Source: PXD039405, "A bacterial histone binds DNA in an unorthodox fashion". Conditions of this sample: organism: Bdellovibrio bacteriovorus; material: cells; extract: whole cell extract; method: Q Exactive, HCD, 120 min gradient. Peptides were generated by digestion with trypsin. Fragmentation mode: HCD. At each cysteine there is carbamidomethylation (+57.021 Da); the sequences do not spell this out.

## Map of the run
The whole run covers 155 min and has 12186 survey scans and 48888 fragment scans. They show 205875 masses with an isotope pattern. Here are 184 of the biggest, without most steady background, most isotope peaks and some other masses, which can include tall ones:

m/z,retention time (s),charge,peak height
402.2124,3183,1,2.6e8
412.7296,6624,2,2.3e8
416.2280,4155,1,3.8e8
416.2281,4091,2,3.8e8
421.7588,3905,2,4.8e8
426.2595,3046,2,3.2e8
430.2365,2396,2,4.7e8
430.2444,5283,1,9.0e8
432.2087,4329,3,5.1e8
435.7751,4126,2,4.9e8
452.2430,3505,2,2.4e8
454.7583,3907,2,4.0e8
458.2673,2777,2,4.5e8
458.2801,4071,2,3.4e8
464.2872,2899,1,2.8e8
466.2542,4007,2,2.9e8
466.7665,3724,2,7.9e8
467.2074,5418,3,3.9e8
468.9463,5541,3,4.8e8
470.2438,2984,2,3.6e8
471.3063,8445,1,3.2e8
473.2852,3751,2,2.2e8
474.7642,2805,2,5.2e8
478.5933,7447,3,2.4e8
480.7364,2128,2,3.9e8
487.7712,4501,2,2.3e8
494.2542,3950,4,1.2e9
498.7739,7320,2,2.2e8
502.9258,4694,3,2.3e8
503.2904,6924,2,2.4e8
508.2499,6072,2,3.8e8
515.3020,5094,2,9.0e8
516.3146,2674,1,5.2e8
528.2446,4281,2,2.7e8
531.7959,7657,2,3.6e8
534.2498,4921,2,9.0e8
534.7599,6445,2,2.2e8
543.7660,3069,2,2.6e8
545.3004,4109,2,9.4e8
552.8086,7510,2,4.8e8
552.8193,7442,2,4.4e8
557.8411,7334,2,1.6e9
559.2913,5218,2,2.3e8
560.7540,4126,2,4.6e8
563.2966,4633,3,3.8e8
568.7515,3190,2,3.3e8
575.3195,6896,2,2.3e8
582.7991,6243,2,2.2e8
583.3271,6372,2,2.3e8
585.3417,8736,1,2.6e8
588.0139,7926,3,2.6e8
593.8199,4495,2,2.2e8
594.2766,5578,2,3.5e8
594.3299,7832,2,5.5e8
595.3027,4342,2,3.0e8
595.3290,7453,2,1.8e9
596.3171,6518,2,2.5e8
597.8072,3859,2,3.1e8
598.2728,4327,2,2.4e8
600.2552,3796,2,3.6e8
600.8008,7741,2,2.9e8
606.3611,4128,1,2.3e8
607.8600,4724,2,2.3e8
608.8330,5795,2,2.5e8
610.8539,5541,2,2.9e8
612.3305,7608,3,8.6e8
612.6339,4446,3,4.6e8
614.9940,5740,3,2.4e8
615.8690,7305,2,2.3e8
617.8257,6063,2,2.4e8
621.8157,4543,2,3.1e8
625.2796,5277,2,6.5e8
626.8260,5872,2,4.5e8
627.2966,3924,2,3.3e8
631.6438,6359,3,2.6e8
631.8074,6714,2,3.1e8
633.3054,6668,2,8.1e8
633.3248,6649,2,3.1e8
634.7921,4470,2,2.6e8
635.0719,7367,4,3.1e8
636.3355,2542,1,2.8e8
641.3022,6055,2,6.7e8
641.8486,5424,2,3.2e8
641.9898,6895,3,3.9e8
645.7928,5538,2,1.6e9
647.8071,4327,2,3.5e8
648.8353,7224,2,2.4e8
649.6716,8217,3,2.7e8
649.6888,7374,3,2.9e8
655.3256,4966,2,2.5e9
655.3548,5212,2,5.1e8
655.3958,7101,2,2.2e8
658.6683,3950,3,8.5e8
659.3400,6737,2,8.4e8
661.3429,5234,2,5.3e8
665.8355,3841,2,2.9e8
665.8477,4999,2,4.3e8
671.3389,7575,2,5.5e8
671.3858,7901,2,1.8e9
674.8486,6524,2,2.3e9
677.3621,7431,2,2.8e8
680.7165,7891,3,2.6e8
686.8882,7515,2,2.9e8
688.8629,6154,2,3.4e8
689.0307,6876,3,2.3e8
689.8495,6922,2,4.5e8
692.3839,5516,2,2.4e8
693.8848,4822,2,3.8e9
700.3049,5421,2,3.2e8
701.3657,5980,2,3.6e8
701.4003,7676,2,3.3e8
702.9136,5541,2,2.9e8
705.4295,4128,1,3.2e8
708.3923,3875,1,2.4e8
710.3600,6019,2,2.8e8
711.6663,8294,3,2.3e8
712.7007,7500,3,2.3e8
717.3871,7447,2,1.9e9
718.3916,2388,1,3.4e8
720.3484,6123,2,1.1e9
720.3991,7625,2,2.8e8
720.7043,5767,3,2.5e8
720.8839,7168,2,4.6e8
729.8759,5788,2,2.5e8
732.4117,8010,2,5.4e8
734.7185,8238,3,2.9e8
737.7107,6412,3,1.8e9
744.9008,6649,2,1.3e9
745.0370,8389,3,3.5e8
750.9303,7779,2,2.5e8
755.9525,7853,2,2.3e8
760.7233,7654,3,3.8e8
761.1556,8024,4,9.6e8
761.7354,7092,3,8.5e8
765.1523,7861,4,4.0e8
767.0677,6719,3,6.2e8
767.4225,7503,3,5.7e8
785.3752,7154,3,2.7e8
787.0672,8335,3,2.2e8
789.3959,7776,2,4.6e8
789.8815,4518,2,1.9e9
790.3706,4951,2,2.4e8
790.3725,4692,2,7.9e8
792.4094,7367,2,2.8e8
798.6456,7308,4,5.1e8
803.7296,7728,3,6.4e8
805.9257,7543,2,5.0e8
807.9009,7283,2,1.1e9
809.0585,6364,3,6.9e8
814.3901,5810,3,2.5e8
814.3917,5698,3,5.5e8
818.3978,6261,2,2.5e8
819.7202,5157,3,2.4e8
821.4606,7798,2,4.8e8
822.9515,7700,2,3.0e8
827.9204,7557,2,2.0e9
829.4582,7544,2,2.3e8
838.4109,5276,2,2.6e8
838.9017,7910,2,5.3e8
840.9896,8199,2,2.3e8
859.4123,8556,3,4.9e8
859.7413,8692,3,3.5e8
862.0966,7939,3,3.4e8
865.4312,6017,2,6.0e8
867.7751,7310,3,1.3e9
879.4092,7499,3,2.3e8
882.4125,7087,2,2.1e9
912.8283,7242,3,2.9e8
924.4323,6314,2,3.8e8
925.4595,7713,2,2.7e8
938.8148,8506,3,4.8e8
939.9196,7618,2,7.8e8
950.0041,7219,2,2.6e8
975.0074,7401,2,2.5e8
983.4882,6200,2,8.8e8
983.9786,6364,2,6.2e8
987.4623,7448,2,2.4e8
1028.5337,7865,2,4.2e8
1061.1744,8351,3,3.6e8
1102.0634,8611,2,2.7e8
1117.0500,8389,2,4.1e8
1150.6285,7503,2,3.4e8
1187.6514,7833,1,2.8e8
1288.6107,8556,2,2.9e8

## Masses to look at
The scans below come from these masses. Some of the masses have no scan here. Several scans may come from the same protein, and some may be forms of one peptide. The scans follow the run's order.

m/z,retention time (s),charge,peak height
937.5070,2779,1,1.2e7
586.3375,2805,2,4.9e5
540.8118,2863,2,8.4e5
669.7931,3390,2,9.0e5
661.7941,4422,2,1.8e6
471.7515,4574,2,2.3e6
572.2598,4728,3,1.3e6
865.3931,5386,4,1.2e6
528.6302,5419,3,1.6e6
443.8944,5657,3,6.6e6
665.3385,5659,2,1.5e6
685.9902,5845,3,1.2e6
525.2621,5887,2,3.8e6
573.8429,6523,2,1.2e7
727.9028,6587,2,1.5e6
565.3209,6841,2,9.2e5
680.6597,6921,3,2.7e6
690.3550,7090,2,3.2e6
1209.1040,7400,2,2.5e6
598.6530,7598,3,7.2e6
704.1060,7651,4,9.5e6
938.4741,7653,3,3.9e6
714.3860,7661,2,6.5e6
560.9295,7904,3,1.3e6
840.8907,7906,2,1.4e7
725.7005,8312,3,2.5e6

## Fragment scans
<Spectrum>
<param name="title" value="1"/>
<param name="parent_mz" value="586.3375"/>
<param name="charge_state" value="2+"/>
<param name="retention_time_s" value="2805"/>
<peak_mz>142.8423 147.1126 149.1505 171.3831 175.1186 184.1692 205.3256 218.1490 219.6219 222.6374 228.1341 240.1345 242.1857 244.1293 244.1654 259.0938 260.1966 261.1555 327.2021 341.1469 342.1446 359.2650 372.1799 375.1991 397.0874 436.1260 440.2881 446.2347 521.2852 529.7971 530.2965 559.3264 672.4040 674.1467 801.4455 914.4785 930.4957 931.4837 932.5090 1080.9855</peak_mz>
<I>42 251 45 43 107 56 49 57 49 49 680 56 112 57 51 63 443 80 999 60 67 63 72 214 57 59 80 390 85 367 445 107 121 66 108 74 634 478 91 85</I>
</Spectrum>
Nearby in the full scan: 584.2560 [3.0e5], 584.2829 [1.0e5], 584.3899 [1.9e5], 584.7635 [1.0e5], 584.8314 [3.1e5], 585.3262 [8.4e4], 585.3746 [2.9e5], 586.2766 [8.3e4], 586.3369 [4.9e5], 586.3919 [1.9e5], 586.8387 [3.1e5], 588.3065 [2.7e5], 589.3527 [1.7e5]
Top hit: IKEELIANNK
Probability correct: 0.99
From: Isoleucine--tRNA ligase (ileS, Q6MKX0)
Identified fragments:
- y1, 147.1126
- y2, 261.1555
- y3, 375.1991
- y4, 446.2347
- y5, 559.3264
- y6, 672.4040
- y7, 801.4455
- y8, 930.4957
- y9++, 529.7971
- b2, 242.1857
- y2-NH3, 244.1293
- y9-NH3++, 521.2852
- y9++ M+1, 530.2965

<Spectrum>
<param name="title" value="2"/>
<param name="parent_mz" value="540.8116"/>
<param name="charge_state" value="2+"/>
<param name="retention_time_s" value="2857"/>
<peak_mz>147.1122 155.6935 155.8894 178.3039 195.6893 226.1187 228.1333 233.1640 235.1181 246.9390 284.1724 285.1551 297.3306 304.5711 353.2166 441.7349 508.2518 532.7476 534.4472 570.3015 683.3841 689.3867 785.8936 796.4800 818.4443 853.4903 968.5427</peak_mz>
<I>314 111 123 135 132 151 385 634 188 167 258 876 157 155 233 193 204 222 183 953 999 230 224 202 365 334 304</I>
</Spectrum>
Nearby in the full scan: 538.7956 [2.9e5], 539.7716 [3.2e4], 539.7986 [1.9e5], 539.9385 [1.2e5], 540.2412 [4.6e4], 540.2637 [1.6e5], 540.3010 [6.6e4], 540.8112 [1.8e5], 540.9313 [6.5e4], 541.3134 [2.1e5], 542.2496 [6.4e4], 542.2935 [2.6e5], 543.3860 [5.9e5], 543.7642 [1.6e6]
Top hit: LNGLIANTHK
Probability correct: 0.99
From: Isoleucine--tRNA ligase (ileS, Q6MKX0)
Identified fragments:
- y1, 147.1122
- y2, 284.1724
- y5, 570.3015
- y6, 683.3841
- y7, 796.4800
- y8, 853.4903
- b2, 228.1333
- b3, 285.1551

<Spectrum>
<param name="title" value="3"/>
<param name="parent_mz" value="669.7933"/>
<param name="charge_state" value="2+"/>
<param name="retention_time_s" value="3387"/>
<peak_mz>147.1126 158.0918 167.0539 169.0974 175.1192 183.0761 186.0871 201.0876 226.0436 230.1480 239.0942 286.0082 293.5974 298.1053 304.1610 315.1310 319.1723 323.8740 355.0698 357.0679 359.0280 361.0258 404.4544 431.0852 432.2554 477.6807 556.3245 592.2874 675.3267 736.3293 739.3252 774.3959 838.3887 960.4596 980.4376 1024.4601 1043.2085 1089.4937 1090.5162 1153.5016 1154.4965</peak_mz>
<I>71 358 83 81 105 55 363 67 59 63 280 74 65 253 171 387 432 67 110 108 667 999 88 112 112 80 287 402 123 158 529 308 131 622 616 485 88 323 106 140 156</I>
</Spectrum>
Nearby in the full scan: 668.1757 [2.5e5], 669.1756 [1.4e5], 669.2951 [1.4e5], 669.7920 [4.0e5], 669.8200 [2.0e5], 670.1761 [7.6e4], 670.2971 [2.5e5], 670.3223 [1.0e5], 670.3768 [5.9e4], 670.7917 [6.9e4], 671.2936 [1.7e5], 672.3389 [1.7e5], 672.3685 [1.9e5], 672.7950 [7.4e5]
Top hit: NAEGEVM(+15.99)CIGSR
Probability correct: 0.99
From: Isoleucine--tRNA ligase (ileS, Q6MKX0)
Identified fragments:
- y1, 175.1192
- y3, 319.1723
- y4, 432.2554
- y5, 592.2874
- y6, 739.3252
- y7, 838.3887
- y9, 1024.4601
- y10, 1153.5016
- b2, 186.0871
- b3, 315.1310
- y6-CH4SO, 675.3267
- y7-CH4SO, 774.3959
- y9-CH4SO, 960.4596
- y10-CH4SO, 1089.4937
- b3-NH3, 298.1053
- a2, 158.0918
- y10 M+1, 1154.4965

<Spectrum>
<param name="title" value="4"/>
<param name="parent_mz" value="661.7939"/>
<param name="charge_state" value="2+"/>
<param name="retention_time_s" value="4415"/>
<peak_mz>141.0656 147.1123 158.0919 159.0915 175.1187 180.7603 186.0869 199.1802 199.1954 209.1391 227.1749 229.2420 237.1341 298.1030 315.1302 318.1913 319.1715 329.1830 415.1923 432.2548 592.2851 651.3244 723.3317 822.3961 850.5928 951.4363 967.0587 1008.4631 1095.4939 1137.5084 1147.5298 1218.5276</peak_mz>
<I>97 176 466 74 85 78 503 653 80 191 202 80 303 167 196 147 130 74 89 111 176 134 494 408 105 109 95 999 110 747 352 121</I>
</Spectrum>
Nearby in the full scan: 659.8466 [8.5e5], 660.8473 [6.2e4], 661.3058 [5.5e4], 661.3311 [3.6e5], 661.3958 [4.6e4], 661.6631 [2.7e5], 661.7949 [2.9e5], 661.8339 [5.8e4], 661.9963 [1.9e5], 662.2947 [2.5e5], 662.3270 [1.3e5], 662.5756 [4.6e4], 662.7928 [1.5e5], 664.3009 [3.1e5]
Compared with scan 3, the neutral mass is about 16.00 Da lighter. Shared peaks include that scan's b2, b3, y1, y3, y4 and y5. Shifted by that mass: that scan's y6 to 723.3317, y7 to 822.3961, y9 to 1008.4631, y10 to 1137.5084.
Top hit: NAEGEVMCIGSR
Probability correct: 0.99
From: Isoleucine--tRNA ligase (ileS, Q6MKX0)
Identified fragments:
- y1, 175.1187
- y3, 319.1715
- y4, 432.2548
- y5, 592.2851
- y6, 723.3317
- y7, 822.3961
- y8, 951.4363
- y9, 1008.4631
- y10, 1137.5084
- b2, 186.0869
- b3, 315.1302
- b3-NH3, 298.1030
- a2, 158.0919

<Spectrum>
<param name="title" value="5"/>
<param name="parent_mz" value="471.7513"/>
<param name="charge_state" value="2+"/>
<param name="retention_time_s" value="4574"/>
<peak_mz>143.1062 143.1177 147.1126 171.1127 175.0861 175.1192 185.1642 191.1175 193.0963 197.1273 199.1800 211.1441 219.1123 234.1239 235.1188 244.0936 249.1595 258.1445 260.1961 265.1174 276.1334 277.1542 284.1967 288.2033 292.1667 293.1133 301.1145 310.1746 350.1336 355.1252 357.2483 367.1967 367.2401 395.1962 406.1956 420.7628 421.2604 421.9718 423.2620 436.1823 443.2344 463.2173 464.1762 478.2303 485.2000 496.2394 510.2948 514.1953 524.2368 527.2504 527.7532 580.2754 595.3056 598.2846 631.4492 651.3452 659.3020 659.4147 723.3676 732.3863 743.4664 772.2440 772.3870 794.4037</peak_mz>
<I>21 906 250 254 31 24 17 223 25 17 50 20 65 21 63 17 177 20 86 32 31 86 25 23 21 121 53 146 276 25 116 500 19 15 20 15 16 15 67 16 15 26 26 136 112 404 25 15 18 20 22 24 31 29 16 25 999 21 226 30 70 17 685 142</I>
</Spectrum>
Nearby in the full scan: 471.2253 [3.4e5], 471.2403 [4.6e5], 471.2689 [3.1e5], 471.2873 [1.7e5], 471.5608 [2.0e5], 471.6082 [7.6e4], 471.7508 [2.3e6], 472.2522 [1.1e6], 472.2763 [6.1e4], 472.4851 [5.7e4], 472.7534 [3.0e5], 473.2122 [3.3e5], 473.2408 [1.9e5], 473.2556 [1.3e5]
Top hit: GLIYEGYK
Probability correct: 0.99
From: Isoleucine--tRNA ligase (ileS, Q6MKX0)
Identified fragments:
- y1, 147.1126
- y2, 310.1746
- y3, 367.1967
- y4, 496.2394
- y5, 659.3020
- y6, 772.3870
- y7++, 443.2344
- b2, 171.1127
- b3, 284.1967
- y2-H2O, 292.1667
- y4-H2O, 478.2303
- a2, 143.1177
- int IY-CO, 249.1595
- int YE-CO, 265.1174
- int IY, 277.1542
- int YE, 293.1133
- int YEG, 350.1336
- int IYE, 406.1956
- int IYEG, 463.2173

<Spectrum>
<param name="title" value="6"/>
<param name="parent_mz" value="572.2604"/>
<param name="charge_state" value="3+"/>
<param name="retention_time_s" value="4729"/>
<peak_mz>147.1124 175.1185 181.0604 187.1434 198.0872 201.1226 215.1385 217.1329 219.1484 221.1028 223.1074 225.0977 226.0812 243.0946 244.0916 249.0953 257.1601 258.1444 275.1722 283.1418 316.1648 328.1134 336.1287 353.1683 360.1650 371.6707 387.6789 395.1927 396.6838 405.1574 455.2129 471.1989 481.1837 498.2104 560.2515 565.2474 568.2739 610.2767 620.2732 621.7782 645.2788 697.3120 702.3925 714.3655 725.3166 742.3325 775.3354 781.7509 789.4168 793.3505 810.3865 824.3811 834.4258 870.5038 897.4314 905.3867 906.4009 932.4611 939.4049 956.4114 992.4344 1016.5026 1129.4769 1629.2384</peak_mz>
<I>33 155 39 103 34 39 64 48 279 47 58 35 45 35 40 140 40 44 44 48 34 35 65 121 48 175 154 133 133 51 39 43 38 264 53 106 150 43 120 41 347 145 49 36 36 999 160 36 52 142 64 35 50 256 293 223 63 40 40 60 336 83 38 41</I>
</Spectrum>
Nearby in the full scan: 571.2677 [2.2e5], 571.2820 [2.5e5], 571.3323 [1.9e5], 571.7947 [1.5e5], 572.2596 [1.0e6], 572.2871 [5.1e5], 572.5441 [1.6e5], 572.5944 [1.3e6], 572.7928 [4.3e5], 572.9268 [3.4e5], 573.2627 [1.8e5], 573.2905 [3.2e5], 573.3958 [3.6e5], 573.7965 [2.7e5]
Top hit: QDTIQHSYPFCYR
Probability correct: 0.99
From: Isoleucine--tRNA ligase (ileS, Q6MKX0)
Identified fragments:
- y1, 175.1185
- y3, 498.2104
- y4, 645.2788
- y5, 742.3325
- y5++, 371.6707
- y6, 905.3867
- y7, 992.4344
- y8, 1129.4769
- y8++, 565.2474
- b2, 244.0916
- y3-NH3, 481.1837
- y5-NH3, 725.3166
- y9-H2O++, 620.2732
- b2-H2O, 226.0812
- b3-NH3, 328.1134
- b5-H2O, 568.2739
- b6-H2O++, 353.1683
- b7-NH3, 793.3505
- b7-H2O++, 396.6838
- b8-NH3, 956.4114
- int TI-CO, 187.1434
- int TI, 215.1385
- int HS, 225.0977
- int PFC, 405.1574

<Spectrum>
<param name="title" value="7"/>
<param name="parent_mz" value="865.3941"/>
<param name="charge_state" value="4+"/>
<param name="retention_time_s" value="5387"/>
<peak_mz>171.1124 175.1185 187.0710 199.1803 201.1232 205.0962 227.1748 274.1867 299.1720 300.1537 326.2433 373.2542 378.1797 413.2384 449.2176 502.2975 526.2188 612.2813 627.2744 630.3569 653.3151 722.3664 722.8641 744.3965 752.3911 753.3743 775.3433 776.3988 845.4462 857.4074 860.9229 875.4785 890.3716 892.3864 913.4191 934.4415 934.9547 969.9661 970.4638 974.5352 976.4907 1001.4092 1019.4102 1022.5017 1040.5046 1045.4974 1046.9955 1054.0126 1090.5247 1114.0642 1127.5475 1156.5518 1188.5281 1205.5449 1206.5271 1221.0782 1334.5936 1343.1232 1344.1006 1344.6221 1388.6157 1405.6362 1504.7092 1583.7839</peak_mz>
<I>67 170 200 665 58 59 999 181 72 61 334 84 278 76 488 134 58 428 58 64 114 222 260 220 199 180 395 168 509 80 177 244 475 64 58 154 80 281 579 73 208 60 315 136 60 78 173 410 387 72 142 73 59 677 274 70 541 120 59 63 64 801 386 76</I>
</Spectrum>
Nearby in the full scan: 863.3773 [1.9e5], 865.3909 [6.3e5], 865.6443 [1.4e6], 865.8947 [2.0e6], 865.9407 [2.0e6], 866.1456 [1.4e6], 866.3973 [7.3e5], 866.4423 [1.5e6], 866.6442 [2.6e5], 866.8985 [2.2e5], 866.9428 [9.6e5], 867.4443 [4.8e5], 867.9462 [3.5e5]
Top hit: IISSDHVTTESGTGVVHM(+15.99)APAFGEEDYYACAK
Probability correct: 0.99
From: Isoleucine--tRNA ligase (ileS, Q6MKX0)
Identified fragments:
- y3, 378.1797
- y4, 449.2176
- y5, 612.2813
- y6, 775.3433
- y7, 890.3716
- y8, 1019.4102
- y22++, 1188.5281
- b2, 227.1748
- b6, 653.3151
- b7, 752.3911
- b16, 1583.7839
- b17++, 860.9229
- b18++, 934.4415
- b19++, 969.9661
- b21++, 1054.0126
- b22++, 1127.5475
- y2-NH3, 201.1232
- y8-H2O, 1001.4092
- a2, 199.1803
- int GE, 187.0710
- int FG, 205.0962
- b19++ M+1, 970.4638

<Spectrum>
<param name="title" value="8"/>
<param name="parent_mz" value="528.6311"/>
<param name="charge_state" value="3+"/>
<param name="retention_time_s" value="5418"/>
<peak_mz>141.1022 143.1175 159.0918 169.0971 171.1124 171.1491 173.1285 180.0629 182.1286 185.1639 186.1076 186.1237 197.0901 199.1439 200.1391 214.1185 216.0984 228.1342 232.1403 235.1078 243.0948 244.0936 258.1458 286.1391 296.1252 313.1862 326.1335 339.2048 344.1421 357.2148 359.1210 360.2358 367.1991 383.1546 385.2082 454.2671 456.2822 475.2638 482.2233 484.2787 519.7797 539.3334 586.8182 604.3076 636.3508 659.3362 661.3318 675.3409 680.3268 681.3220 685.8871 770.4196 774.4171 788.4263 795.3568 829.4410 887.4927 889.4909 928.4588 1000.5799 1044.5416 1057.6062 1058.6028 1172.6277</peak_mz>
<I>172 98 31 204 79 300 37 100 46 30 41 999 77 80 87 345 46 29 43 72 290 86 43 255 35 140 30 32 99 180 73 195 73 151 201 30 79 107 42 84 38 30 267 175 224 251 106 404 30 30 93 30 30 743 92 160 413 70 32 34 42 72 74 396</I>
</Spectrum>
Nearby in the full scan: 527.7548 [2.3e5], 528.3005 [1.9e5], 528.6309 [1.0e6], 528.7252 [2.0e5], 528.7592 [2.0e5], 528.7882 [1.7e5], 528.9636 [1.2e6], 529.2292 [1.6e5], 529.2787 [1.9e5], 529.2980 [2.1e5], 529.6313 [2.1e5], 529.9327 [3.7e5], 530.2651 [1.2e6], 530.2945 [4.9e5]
Top hit: NVVVN(+0.98)GLVLAEDGRK
Probability correct: 0.99
From: Isoleucine--tRNA ligase (ileS, Q6MKX0)
Identified fragments:
- y3, 360.2358
- y4, 475.2638
- y5, 604.3076
- y6, 675.3409
- y7, 788.4263
- y8, 887.4927
- y9, 1000.5799
- y10, 1057.6062
- y11, 1172.6277
- y11++, 586.8182
- y12++, 636.3508
- y13++, 685.8871
- b2, 214.1185
- b3, 313.1862
- y7-H2O, 770.4196
- b2-NH3, 197.0901
- a2, 186.1237
- int GL-CO, 143.1175
- int GL, 171.1124
- int VV-CO, 171.1491
- int VV, 199.1439
- int N(+0.98)GL, 286.1391
- int VN(+0.98)GL, 385.2082
- y10 M+1, 1058.6028

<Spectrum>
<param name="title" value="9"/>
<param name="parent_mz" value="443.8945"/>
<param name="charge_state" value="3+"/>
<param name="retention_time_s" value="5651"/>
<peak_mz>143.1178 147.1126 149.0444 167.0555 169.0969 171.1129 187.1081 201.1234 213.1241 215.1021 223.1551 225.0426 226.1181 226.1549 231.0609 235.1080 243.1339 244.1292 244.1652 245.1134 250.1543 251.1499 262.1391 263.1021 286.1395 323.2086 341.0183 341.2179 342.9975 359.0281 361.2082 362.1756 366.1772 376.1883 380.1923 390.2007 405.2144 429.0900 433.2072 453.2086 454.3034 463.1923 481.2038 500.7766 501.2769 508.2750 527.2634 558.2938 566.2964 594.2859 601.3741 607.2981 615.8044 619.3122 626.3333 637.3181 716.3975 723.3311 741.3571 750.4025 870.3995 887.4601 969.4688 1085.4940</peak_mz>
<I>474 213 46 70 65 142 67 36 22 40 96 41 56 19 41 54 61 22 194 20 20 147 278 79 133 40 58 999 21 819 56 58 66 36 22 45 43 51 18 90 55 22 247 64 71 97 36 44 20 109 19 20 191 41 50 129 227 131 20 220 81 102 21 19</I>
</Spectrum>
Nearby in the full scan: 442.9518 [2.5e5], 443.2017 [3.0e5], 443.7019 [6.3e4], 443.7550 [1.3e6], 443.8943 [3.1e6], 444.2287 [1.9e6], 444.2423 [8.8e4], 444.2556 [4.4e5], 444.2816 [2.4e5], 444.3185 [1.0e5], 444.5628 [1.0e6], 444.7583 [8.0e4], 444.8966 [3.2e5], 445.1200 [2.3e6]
Top hit: VDDLHIEFVDK
Probability correct: 0.99
From: Isoleucine--tRNA ligase (ileS, Q6MKX0)
Identified fragments:
- y1, 147.1126
- y2, 262.1391
- y3, 361.2082
- y4, 508.2750
- y5, 637.3181
- y6, 750.4025
- y7, 887.4601
- y8++, 500.7766
- y9++, 558.2938
- y10++, 615.8044
- b2, 215.1021
- b8, 969.4688
- y2-H2O, 244.1292
- y2-NH3, 245.1134
- y5-H2O, 619.3122
- a2, 187.1081
- int DLH, 366.1772
- int EFV, 376.1883
- int HIE, 380.1923
- int IEF, 390.2007
- int DDLH, 481.2038
- int HIEF, 527.2634
- y8++ M+1, 501.2769

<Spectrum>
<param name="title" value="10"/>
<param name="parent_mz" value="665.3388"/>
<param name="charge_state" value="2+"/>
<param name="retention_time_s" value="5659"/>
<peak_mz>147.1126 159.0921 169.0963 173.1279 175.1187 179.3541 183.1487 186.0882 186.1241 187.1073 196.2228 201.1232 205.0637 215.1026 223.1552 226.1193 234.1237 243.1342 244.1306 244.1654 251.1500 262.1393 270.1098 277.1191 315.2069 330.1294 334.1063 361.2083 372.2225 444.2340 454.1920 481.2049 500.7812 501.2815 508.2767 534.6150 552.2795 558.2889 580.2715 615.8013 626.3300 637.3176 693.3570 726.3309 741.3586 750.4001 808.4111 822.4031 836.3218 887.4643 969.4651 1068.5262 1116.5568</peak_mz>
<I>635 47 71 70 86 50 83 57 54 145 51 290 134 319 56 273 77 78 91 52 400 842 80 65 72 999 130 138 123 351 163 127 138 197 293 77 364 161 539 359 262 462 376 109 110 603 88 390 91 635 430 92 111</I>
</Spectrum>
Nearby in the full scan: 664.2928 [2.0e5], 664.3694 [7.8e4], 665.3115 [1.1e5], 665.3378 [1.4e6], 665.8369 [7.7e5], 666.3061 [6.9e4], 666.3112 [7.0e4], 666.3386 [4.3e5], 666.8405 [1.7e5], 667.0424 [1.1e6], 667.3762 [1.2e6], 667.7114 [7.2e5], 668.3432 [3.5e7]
The same neutral mass as scan 9, at another charge and at about the same time. Shared peaks include that scan's y3, y4, y5, y6, y7, y8++, y9++ and y10++.
Top hit: VDDLHIEFVDK
Probability correct: 0.99
From: Isoleucine--tRNA ligase (ileS, Q6MKX0)
Identified fragments:
- y1, 147.1126
- y2, 262.1393
- y3, 361.2083
- y4, 508.2767
- y5, 637.3176
- y6, 750.4001
- y7, 887.4643
- y7++, 444.2340
- y8++, 500.7812
- y9++, 558.2889
- y10++, 615.8013
- b2, 215.1026
- b3, 330.1294
- b5, 580.2715
- b6, 693.3570
- b7, 822.4031
- b8, 969.4651
- b9, 1068.5262
- y2-H2O, 244.1306
- a2, 187.1073
- a5, 552.2795
- int LH-CO, 223.1552
- int IE, 243.1342
- int LH, 251.1500
- int EF, 277.1191
- int DDLH, 481.2049

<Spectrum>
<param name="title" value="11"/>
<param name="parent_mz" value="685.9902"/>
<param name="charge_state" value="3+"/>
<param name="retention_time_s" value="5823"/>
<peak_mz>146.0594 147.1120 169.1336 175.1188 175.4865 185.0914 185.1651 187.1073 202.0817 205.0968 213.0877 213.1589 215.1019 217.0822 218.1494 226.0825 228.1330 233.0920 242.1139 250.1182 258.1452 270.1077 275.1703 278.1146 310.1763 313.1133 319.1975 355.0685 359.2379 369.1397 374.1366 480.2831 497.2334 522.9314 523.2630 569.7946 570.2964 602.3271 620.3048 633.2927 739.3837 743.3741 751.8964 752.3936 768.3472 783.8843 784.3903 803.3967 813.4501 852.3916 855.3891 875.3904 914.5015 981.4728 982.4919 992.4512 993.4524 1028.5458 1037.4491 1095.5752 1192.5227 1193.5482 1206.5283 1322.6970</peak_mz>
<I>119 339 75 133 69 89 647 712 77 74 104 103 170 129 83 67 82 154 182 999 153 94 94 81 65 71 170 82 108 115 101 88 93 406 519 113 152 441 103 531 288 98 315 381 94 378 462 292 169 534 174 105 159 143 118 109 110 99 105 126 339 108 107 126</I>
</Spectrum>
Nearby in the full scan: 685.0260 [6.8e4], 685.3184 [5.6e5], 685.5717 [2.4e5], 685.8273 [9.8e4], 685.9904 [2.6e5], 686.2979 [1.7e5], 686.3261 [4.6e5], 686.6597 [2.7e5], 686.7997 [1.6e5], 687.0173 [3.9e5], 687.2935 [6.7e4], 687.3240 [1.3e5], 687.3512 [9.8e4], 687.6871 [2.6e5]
Top hit: NYPDPM(+15.99)EVLNQHGADALR
Probability correct: 0.90
From: Isoleucine--tRNA ligase (ileS, Q6MKX0)
Identified fragments:
- y1, 175.1188
- y3, 359.2379
- y6, 602.3271
- y7, 739.3837
- y9, 981.4728
- y12, 1322.6970
- y14++, 783.8843
- b2, 278.1146
- a2, 250.1182
- int PM(+15.99)E, 374.1366
- y14++ M+1, 784.3903

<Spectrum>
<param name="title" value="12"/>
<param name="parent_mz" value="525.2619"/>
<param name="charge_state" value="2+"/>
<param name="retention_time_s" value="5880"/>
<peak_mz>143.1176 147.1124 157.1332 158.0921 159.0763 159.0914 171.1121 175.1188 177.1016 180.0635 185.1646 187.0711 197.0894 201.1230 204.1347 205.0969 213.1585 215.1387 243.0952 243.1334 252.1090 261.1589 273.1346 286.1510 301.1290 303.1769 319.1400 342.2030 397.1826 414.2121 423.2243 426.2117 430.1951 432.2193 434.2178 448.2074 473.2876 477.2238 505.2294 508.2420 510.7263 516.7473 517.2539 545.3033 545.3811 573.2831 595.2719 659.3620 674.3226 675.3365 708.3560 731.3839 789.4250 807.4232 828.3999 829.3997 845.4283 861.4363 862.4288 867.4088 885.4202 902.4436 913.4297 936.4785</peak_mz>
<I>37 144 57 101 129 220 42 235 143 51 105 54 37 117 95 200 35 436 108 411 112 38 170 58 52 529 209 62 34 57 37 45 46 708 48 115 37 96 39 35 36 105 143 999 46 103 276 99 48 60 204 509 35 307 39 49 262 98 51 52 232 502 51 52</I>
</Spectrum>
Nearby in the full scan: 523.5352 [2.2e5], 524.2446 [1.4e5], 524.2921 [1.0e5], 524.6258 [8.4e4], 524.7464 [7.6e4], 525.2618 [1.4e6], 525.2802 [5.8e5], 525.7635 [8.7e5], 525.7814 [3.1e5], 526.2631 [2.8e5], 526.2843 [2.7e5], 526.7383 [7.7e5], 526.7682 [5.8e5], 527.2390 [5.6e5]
Top hit: FGNWLEGAR
Probability correct: 0.99
From: Isoleucine--tRNA ligase (ileS, Q6MKX0)
Identified fragments:
- y1, 175.1188
- y3, 303.1769
- y4, 432.2193
- y5, 545.3033
- y6, 731.3839
- y7, 845.4283
- y8, 902.4436
- b2, 205.0969
- b3, 319.1400
- y1-NH3, 158.0921
- y3-NH3, 286.1510
- y4-H2O, 414.2121
- y7-NH3, 828.3999
- y8-NH3, 885.4202
- b3-H2O, 301.1290
- a2, 177.1016
- precursor-NH3++, 516.7473
- int EG-CO, 159.0763
- int EG, 187.0711
- int LE-CO, 215.1387
- int LE, 243.1334
- imm. W, 159.0914

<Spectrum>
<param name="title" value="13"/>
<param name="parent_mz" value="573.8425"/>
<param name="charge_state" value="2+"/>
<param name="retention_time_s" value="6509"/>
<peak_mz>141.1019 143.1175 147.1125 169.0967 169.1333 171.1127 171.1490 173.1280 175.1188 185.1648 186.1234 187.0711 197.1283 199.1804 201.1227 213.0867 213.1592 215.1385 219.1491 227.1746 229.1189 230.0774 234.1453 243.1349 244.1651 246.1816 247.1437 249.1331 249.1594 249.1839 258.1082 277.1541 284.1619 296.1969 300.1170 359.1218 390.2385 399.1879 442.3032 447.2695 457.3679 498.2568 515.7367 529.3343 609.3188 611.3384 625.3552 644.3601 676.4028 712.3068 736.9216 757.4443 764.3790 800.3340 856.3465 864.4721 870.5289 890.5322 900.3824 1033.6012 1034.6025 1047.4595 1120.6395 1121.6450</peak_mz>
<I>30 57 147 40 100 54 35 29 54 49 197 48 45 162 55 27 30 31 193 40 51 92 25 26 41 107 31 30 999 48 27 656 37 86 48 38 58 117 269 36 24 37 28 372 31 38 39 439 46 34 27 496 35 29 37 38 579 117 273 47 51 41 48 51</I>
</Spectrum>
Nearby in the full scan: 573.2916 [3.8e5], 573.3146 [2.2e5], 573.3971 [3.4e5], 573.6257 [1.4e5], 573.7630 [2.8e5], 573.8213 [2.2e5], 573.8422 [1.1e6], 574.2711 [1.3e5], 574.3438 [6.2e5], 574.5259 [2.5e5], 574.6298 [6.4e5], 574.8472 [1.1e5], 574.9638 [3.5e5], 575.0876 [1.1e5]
Top hit: LYLIDSPVVK
Probability correct: 0.99
From: Isoleucine--tRNA ligase (ileS, Q6MKX0)
Identified fragments:
- y1, 147.1125
- y2, 246.1816
- y4, 442.3032
- y5, 529.3343
- y6, 644.3601
- y7, 757.4443
- y8, 870.5289
- y9, 1033.6012
- b2, 277.1541
- b3, 390.2385
- a2, 249.1594
- int PV-CO, 169.1333
- int PV, 197.1283
- int LI-CO, 199.1804
- int ID-CO, 201.1227
- int LI, 227.1746
- int ID, 229.1189
- int SPV, 284.1619
- int PVV, 296.1969
- int DSP, 300.1170
- int DSPV, 399.1879
- y9 M+1, 1034.6025

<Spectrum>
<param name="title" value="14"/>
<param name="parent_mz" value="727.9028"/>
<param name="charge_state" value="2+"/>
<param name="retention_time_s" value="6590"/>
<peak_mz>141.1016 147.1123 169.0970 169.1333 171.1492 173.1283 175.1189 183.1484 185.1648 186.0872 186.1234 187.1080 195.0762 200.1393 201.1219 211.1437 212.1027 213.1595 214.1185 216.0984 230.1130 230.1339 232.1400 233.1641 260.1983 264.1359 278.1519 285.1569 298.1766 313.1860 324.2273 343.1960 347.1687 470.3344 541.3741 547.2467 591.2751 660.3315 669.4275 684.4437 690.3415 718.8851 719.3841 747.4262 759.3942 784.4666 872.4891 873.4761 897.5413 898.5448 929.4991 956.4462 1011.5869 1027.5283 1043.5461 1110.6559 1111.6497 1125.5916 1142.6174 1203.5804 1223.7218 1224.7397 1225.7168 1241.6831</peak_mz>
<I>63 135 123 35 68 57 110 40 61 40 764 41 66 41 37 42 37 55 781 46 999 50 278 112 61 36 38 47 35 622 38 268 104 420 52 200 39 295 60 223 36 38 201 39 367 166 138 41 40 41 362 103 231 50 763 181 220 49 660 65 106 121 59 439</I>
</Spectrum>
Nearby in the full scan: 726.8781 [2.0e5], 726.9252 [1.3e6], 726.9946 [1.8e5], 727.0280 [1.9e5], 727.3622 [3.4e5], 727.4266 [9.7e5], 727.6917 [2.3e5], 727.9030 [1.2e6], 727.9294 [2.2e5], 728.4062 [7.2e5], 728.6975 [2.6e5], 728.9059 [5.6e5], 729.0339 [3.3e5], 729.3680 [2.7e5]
Compared with scan 8, this peptide measures about 129.08 Da lighter. The peaks in common include that scan's b2 and b3. Shifted by that mass: scan 8's y11 to 1043.5461 (y10 here).
Top hit: NVVVNGLVLAEDGR
Probability correct: 0.99
From: Isoleucine--tRNA ligase (ileS, Q6MKX0)
Identified fragments:
- y1, 175.1189
- y2, 232.1400
- y3, 347.1687
- y5, 547.2467
- y6, 660.3315
- y7, 759.3942
- y8, 872.4891
- y9, 929.4991
- y10, 1043.5461
- y11, 1142.6174
- y12, 1241.6831
- b2, 214.1185
- b3, 313.1860
- y11-NH3, 1125.5916
- a2, 186.1234
- precursor-NH3++, 719.3841
- int LV-CO, 185.1648
- int LV, 213.1595
- int NGL, 285.1569
Another precursor seems to contribute: TQIVNLDQAPLIK, charge 2, m/z 726.92; its peaks: y1 147.1123, b2 230.1130, y2 260.1983, b3 343.1960, y4 470.3344, y5 541.3741, y6 669.4275, y8 897.5413, y9 1011.5869, y10 1110.6559

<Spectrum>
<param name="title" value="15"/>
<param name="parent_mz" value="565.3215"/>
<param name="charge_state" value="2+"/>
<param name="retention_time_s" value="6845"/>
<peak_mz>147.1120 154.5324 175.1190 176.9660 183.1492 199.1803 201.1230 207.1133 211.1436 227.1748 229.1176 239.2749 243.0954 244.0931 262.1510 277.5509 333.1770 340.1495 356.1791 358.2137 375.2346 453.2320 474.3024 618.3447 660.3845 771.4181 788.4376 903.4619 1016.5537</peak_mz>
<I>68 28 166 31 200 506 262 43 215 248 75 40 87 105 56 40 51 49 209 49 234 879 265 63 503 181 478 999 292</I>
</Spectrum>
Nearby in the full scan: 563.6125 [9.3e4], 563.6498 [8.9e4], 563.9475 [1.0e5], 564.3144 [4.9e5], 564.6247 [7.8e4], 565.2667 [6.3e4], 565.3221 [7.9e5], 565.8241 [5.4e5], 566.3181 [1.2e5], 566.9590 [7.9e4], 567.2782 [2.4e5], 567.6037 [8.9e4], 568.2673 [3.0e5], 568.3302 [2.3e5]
Top hit: ILDQWVLSR
Probability correct: 0.99
From: Isoleucine--tRNA ligase (ileS, Q6MKX0)
Identified fragments:
- y1, 175.1190
- y2, 262.1510
- y3, 375.2346
- y4, 474.3024
- y5, 660.3845
- y6, 788.4376
- y7, 903.4619
- y8, 1016.5537
- b2, 227.1748
- y6-NH3, 771.4181
- b4-NH3, 453.2320
- a2, 199.1803
- int LS, 201.1230
- int LD, 229.1176
- int DQ, 244.0931

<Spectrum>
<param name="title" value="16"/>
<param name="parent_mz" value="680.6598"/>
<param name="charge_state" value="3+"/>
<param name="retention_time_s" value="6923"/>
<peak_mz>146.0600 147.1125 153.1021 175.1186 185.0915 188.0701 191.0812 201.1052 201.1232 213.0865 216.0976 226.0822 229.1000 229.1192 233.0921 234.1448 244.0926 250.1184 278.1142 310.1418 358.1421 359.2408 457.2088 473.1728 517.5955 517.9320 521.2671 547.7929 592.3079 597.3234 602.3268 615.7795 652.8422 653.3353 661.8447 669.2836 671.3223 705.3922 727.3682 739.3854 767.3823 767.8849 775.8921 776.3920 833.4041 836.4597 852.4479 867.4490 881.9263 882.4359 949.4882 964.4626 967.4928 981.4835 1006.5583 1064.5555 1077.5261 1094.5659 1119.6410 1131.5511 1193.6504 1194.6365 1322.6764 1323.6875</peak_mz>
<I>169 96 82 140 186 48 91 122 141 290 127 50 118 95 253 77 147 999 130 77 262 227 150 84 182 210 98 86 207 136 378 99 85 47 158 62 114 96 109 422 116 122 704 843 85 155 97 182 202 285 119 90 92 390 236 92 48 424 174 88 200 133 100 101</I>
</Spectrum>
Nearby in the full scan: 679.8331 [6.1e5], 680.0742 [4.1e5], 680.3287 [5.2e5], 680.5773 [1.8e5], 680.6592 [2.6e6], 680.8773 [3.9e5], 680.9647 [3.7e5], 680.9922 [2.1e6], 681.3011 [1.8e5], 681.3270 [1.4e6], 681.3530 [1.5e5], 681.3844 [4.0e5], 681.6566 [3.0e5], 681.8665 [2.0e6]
Against scan 11, the neutral mass is about 15.99 Da lighter. The peaks in common include scan 11's b2, y1, y3, y6, y7, y9 and y12. Shifted by that mass, divided by the ion's charge: that scan's y14++ to 775.8921.
Top hit: NYPDPMEVLNQHGADALR
Probability correct: 0.99
From: Isoleucine--tRNA ligase (ileS, Q6MKX0)
Identified fragments:
- y1, 175.1186
- y3, 359.2408
- y6, 602.3268
- y7, 739.3854
- y8, 867.4490
- y9, 981.4835
- y10, 1094.5659
- y10++, 547.7929
- y11, 1193.6504
- y11++, 597.3234
- y12, 1322.6764
- y12++, 661.8447
- y13++, 727.3682
- y14++, 775.8921
- y15++, 833.4041
- y16++, 881.9263
- b2, 278.1142
- y9-NH3, 964.4626
- y10-NH3, 1077.5261
- y12-H2O++, 652.8422
- y12-NH3++, 653.3353
- y14-NH3++, 767.3823
- b3-NH3, 358.1421
- b4-NH3, 473.1728
- a2, 250.1184
- int PD-CO, 185.0915
- int PM-CO, 201.1052
- int EV-CO, 201.1232
- int PD, 213.0865
- int PM, 229.1000
- int EV, 229.1192
- int GAD, 244.0926
- int PDP, 310.1418
- int PMEV, 457.2088
- y14-NH3++ M+1, 767.8849
- y14++ M+1, 776.3920
- y16++ M+1, 882.4359
- y12 M+1, 1323.6875

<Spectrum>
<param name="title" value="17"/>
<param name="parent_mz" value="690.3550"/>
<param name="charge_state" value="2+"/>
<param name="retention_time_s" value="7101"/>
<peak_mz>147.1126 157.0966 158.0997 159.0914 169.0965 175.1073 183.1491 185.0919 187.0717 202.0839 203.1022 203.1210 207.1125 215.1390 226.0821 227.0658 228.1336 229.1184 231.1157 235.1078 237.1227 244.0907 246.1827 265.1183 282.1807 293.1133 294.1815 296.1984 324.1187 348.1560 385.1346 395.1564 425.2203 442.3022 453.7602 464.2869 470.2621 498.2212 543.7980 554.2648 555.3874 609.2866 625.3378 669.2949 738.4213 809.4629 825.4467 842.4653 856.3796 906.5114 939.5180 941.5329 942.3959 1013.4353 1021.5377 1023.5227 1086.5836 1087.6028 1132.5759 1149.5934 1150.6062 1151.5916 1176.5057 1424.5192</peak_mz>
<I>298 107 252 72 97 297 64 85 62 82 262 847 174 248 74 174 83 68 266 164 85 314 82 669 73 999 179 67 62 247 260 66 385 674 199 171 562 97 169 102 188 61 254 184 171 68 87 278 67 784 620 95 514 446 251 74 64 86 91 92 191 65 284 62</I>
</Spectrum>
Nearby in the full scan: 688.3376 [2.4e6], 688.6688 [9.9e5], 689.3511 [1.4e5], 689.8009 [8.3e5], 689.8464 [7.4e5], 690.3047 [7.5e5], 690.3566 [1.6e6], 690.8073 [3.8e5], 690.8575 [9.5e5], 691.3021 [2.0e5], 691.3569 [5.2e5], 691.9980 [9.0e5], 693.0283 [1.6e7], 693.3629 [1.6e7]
Top hit: MVQDPAITVMFK
Probability correct: 0.99
From: Isoleucine--tRNA ligase (ileS, Q6MKX0)
Identified fragments:
- y1, 147.1126
- y2, 294.1815
- y3, 425.2203
- y5, 625.3378
- y6, 738.4213
- y7, 809.4629
- y8, 906.5114
- y8++, 453.7602
- y9, 1021.5377
- y10, 1149.5934
- b2, 231.1157
- y10-NH3, 1132.5759
- a2, 203.1210
- int PAI, 282.1807
Another precursor seems to contribute: TTYASWDEFMK, charge 2, m/z 689.80; its peaks: b2 203.1022, y4 554.2648, y5 669.2949, y7 942.3959, y8 1013.4353, y9 1176.5057

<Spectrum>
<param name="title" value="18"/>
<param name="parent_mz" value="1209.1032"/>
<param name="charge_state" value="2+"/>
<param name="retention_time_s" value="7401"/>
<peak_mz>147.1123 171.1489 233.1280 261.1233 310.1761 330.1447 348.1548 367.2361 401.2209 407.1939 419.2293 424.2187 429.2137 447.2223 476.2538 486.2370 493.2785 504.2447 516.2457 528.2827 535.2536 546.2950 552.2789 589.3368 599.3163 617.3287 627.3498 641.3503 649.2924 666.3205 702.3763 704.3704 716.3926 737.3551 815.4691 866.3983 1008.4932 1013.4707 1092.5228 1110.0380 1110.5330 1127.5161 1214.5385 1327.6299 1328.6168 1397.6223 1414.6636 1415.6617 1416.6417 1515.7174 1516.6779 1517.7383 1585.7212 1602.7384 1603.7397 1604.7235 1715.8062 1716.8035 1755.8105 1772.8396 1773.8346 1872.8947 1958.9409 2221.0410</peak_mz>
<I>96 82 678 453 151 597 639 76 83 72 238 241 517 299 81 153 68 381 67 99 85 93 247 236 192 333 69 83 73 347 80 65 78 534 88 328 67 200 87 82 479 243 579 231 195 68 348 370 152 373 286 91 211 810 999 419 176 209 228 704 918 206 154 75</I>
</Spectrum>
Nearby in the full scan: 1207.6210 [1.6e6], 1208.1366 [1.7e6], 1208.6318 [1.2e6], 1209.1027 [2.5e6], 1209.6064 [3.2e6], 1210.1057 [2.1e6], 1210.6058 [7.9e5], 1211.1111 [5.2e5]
Top hit: VVPYSVGISTSLSNFEANQNYK
Probability correct: 0.99
From: Isoleucine--tRNA ligase (ileS, Q6MKX0)
Identified fragments:
- y1, 147.1123
- y2, 310.1761
- y3, 424.2187
- y4, 552.2789
- y5, 666.3205
- y6, 737.3551
- y7, 866.3983
- y8, 1013.4707
- y9, 1127.5161
- y10, 1214.5385
- y11, 1327.6299
- y12, 1414.6636
- y13, 1515.7174
- y14, 1602.7384
- y15, 1715.8062
- y16, 1772.8396
- y18, 1958.9409
- y20++, 1110.0380
- b5, 546.2950
- b7, 702.3763
- b8, 815.4691
- y3-NH3, 407.1939
- y4-NH3, 535.2536
- y5-NH3, 649.2924
- y12-NH3, 1397.6223
- y14-NH3, 1585.7212
- y16-NH3, 1755.8105
- b5-H2O, 528.2827
- b6-H2O, 627.3498
- a2, 171.1489
- int PY-CO, 233.1280
- int PY, 261.1233
- int PYS-H2O, 330.1447
- int PYS, 348.1548
- int VPYS, 447.2223
- int PYSVG, 504.2447
- int PYSVGI, 617.3287
- y12 M+1, 1415.6617
- y14 M+1, 1603.7397
- y15 M+1, 1716.8035
- y16 M+1, 1773.8346

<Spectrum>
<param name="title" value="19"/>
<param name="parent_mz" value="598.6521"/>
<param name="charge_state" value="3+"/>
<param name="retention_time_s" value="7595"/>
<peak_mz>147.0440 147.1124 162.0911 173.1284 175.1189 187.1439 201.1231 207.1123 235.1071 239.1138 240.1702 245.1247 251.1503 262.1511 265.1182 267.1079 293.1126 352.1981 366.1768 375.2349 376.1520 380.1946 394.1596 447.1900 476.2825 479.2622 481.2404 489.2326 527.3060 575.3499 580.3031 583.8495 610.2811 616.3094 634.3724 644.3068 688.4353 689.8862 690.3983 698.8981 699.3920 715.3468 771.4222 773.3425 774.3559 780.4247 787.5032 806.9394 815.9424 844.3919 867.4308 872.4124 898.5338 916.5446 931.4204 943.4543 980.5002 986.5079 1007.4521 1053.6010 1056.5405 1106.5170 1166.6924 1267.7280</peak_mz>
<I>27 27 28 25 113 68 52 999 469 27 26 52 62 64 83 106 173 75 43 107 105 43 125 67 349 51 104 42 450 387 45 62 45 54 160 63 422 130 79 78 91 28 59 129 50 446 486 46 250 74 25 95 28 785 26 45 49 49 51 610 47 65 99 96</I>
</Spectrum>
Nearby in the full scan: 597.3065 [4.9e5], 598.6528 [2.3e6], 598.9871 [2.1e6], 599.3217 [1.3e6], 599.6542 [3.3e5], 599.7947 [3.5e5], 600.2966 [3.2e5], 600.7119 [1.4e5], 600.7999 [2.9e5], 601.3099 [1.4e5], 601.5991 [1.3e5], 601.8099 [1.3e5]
Top hit: YAYETLHEVLVTLSR
Probability correct: 0.99
From: Isoleucine--tRNA ligase (ileS, Q6MKX0)
Identified fragments:
- y1, 175.1189
- y2, 262.1511
- y3, 375.2349
- y4, 476.2825
- y5, 575.3499
- y6, 688.4353
- y7, 787.5032
- y8, 916.5446
- y9, 1053.6010
- y9++, 527.3060
- y10, 1166.6924
- y10++, 583.8495
- y11, 1267.7280
- y11++, 634.3724
- y12++, 698.8981
- y13++, 780.4247
- y14++, 815.9424
- b2, 235.1071
- b8, 1007.4521
- b9, 1106.5170
- y2-NH3, 245.1247
- y8-H2O, 898.5338
- y12-H2O++, 689.8862
- y13-H2O++, 771.4222
- y14-H2O++, 806.9394
- a2, 207.1123
- int VT-CO, 173.1284
- int VT, 201.1231
- int HE-CO, 239.1138
- int LH, 251.1503
- int YE-CO, 265.1182
- int HE, 267.1079
- int YE, 293.1126
- int TLH, 352.1981
- int HEV, 366.1768
- int YET-H2O, 376.1520
- int LHE, 380.1946
- int YET, 394.1596
- int LHEV, 479.2622
- int ETLH, 481.2404

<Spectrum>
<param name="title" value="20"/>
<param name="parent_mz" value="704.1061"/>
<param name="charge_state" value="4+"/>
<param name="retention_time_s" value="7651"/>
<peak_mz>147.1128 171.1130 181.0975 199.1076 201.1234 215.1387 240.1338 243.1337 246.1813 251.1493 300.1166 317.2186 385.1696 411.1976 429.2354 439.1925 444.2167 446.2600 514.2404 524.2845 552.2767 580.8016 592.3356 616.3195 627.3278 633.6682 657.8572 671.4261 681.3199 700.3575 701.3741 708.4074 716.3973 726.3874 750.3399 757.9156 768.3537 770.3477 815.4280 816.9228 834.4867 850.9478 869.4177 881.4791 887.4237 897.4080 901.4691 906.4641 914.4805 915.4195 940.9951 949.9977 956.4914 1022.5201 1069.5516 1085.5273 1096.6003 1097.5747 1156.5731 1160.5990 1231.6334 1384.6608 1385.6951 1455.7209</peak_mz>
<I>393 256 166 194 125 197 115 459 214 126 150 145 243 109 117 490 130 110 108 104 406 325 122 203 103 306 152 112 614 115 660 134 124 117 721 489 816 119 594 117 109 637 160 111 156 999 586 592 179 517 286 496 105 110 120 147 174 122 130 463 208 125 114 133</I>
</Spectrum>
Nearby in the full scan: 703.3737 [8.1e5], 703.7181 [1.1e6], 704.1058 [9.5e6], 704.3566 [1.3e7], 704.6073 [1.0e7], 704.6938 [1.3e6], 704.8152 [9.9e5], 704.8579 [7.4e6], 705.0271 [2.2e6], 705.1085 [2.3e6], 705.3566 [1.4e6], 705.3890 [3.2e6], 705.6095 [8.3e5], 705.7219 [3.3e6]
Top hit: DSVHLESFPTADLSMLRPELEEAVK
Probability correct: 0.99
From: Isoleucine--tRNA ligase (ileS, Q6MKX0)
Identified fragments:
- y1, 147.1128
- y2, 246.1813
- y3, 317.2186
- y4, 446.2600
- y8, 914.4805
- y10++, 592.3356
- y11++, 657.8572
- y12++, 701.3741
- y13++, 757.9156
- y14++, 815.4280
- y15++, 850.9478
- y16++, 901.4691
- y17++, 949.9977
- y17+++, 633.6682
- b4, 439.1925
- b5, 552.2767
- b6, 681.3199
- b7, 768.3537
- b8, 915.4195
- y4-NH3, 429.2354
- y17-H2O++, 940.9951
- b8-H2O, 897.4080
- a4, 411.1976
- a5, 524.2845
- a8, 887.4237
- int AV, 171.1130
- int PT-H2O, 181.0975
- int PT, 199.1076
- int LS, 201.1234
- int LE-CO, 215.1387
- int LE, 243.1337
- int HL, 251.1493
- int PTAD, 385.1696

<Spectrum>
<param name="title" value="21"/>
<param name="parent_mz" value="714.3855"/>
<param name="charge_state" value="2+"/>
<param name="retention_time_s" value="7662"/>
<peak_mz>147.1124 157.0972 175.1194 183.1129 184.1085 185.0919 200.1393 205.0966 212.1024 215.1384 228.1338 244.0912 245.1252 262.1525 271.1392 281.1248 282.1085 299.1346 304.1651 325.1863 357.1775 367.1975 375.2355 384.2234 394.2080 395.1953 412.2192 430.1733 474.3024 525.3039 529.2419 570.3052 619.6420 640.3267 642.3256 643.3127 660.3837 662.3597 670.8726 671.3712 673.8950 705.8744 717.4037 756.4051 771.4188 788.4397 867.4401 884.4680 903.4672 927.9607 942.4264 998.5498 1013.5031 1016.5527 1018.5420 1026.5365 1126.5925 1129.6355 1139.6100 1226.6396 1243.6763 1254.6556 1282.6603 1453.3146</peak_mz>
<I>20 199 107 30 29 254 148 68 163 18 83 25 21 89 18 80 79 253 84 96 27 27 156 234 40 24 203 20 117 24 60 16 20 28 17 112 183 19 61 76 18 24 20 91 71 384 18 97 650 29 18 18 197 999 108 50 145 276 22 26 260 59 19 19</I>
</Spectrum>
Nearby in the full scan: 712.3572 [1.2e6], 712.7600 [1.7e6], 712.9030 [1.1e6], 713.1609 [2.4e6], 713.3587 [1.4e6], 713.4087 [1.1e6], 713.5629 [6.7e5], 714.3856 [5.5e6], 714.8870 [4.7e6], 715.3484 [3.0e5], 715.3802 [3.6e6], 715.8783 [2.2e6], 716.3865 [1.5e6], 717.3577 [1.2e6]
Relative to scan 15, this peptide measures about 298.13 Da heavier. The peaks in common include scan 15's y1, y2, y3, y4, y5, y6, y7 and y8. Moved by the same mass: that scan's b2 to 525.3039 (b5 here).
Top hit: SPNILDQWVLSR
Probability correct: 0.99
From: Isoleucine--tRNA ligase (ileS, Q6MKX0)
Identified fragments:
- y1, 175.1194
- y2, 262.1525
- y3, 375.2355
- y4, 474.3024
- y5, 660.3837
- y6, 788.4397
- y7, 903.4672
- y8, 1016.5527
- y9, 1129.6355
- y10, 1243.6763
- y11++, 670.8726
- b2, 185.0919
- b3, 299.1346
- b4, 412.2192
- b5, 525.3039
- b6, 640.3267
- y2-NH3, 245.1252
- y6-NH3, 771.4188
- y8-H2O, 998.5498
- y10-NH3, 1226.6396
- y11-NH3++, 662.3597
- b3-H2O, 281.1248
- b3-NH3, 282.1085
- b4-H2O, 394.2080
- b4-NH3, 395.1953
- a2, 157.0972
- a3, 271.1392
- a4, 384.2234
- precursor-NH3++, 705.8744
- int PN-CO, 184.1085
- int NI-CO, 200.1393
- int PN, 212.1024
- int NI, 228.1338
- int DQ, 244.0912
- int PNI, 325.1863
- int LDQ, 357.1775
- int DQW, 430.1733
- int DQWV, 529.2419
- y11++ M+1, 671.3712
Another precursor seems to contribute: FGVLEQISFAYR, charge 2, m/z 715.38; its peaks: b2 205.0966, b3 304.1651, y6 756.4051, y7 884.4680, y8 1013.5031, y9 1126.5925

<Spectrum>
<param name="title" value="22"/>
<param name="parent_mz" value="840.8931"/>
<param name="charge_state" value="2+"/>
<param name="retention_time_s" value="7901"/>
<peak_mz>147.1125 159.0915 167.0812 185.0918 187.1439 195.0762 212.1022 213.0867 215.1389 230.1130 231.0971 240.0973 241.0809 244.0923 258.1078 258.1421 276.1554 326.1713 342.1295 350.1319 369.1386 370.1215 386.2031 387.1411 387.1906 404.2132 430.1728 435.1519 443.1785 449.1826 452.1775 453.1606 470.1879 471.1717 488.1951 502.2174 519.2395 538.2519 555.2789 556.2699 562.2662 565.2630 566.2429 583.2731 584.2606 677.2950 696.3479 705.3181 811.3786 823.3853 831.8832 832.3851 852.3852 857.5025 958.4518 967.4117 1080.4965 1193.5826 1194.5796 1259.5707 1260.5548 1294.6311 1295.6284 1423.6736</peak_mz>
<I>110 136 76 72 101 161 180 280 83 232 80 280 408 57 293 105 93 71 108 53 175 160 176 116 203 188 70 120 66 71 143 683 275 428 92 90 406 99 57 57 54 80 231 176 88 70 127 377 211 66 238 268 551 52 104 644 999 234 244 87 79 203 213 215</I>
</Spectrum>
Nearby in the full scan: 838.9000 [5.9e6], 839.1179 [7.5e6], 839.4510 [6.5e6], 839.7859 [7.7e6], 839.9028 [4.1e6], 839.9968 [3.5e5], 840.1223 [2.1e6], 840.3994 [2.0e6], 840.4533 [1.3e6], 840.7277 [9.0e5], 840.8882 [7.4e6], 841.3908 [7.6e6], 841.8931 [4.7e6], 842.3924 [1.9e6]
Top hit: QEETILDFWDQEK
Probability correct: 0.99
From: Isoleucine--tRNA ligase (ileS, Q6MKX0)
Identified fragments:
- y1, 147.1125
- y2, 276.1554
- y3, 404.2132
- y4, 519.2395
- y5, 705.3181
- y6, 852.3852
- y7, 967.4117
- y8, 1080.4965
- y9, 1193.5826
- y10, 1294.6311
- y11, 1423.6736
- b2, 258.1078
- b4, 488.1951
- y2-H2O, 258.1421
- y3-H2O, 386.2031
- y3-NH3, 387.1906
- y4-NH3, 502.2174
- b2-H2O, 240.0973
- b2-NH3, 241.0809
- b3-H2O, 369.1386
- b3-NH3, 370.1215
- b4-H2O, 470.1879
- b4-NH3, 471.1717
- b5-H2O, 583.2731
- b5-NH3, 584.2606
- b6-H2O, 696.3479
- b7-H2O, 811.3786
- b8-H2O, 958.4518
- a2, 230.1130
- precursor-H2O++, 831.8832
- int TI-CO, 187.1439
- int ET-H2O, 213.0867
- int TI, 215.1389
- int ET, 231.0971
- int DQ, 244.0923
- int WDQ, 430.1728
- int DFW, 449.1826
- int LDFW, 562.2662
- imm. W, 159.0915
- precursor-H2O++ M+1, 832.3851
- y9 M+1, 1194.5796
- y10 M+1, 1295.6284

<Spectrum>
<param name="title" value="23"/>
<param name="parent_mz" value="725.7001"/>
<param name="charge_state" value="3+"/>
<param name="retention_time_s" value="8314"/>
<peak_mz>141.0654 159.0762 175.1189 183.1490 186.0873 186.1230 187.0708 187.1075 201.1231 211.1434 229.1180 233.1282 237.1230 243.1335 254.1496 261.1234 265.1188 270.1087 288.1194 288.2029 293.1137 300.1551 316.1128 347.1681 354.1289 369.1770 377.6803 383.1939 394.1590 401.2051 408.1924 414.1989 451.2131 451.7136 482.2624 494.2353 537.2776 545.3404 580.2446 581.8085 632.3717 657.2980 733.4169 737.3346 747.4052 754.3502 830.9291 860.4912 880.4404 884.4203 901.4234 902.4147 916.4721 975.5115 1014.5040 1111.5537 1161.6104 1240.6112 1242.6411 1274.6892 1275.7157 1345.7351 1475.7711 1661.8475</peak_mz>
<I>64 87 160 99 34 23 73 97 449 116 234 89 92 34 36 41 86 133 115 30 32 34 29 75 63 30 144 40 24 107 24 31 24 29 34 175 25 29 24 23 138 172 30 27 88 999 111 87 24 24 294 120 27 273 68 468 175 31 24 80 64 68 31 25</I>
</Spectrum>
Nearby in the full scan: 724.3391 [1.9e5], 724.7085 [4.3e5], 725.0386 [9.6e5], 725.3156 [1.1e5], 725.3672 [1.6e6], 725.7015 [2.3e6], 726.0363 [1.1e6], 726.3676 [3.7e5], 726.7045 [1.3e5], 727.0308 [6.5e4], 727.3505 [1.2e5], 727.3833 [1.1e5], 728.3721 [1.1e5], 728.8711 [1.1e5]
Top hit: GTELVGLTYEPLFPYFGDR via the M+1 peak
Probability correct: 0.99
From: Isoleucine--tRNA ligase (ileS, Q6MKX0)
Identified fragments:
- y1, 175.1189
- y3, 347.1681
- y4, 494.2353
- y5, 657.2980
- y6, 754.3502
- y6++, 377.6803
- y7, 901.4234
- y7++, 451.2131
- y8, 1014.5040
- y9, 1111.5537
- y10, 1240.6112
- b2, 159.0762
- b3, 288.1194
- b4, 401.2051
- b2-H2O, 141.0654
- b3-H2O, 270.1087
- b4-H2O, 383.1939
- b5-H2O, 482.2624
- b9-H2O, 916.4721
- int PL-CO, 183.1490
- int PL, 211.1434
- int PY-CO, 233.1282
- int TY-CO, 237.1230
- int EL, 243.1335
- int PY, 261.1234
- int TY, 265.1188
- int YE, 293.1137
- int TYE, 394.1590
- int FPY, 408.1924
- y7++ M+1, 451.7136

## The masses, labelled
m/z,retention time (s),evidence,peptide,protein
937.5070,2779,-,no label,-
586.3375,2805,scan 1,IKEELIANNK,ileS
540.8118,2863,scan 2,LNGLIANTHK,ileS
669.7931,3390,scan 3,NAEGEVM(+15.99)CIGSR,ileS
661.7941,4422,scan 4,NAEGEVMCIGSR,ileS
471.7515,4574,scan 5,GLIYEGYK,ileS
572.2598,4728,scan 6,QDTIQHSYPFCYR,ileS
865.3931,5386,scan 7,IISSDHVTTESGTGVVHM(+15.99)APAFGEEDYYACAK,ileS
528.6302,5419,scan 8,NVVVN(+0.98)GLVLAEDGRK,ileS
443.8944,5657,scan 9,VDDLHIEFVDK,ileS
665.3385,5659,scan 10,VDDLHIEFVDK,ileS
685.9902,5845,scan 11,NYPDPM(+15.99)EVLNQHGADALR,ileS
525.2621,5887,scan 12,FGNWLEGAR,ileS
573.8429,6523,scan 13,LYLIDSPVVK,ileS
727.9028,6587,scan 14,NVVVNGLVLAEDGR,ileS
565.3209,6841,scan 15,ILDQWVLSR,ileS
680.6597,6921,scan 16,NYPDPMEVLNQHGADALR,ileS
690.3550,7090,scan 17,MVQDPAITVMFK,ileS
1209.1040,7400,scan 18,VVPYSVGISTSLSNFEANQNYK,ileS
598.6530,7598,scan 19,YAYETLHEVLVTLSR,ileS
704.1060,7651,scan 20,DSVHLESFPTADLSMLRPELEEAVK,ileS
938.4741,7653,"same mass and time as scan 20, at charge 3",DSVHLESFPTADLSMLRPELEEAVK,ileS
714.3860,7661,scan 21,SPNILDQWVLSR,ileS
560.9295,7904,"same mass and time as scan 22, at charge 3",QEETILDFWDQEK,ileS
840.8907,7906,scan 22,QEETILDFWDQEK,ileS
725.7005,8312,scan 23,GTELVGLTYEPLFPYFGDR via the M+1 peak,ileS

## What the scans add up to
- Scans 1, 2, 3, 4, 5, 6, 7, 8, 9, 10, 11, 12, 13, 14, 15, 16, 17, 18, 19, 20, 21, 22 and 23: 20 peptides of Isoleucine--tRNA ligase (ileS, Q6MKX0). These scans cover residues 23-35, 178-219, 290-308, 316-347, 394-406, 426-435, 449-457, 476-487, 498-508, 589-603, 610-637, 684-705, 749-763 and 789-813 of its 1056 residues.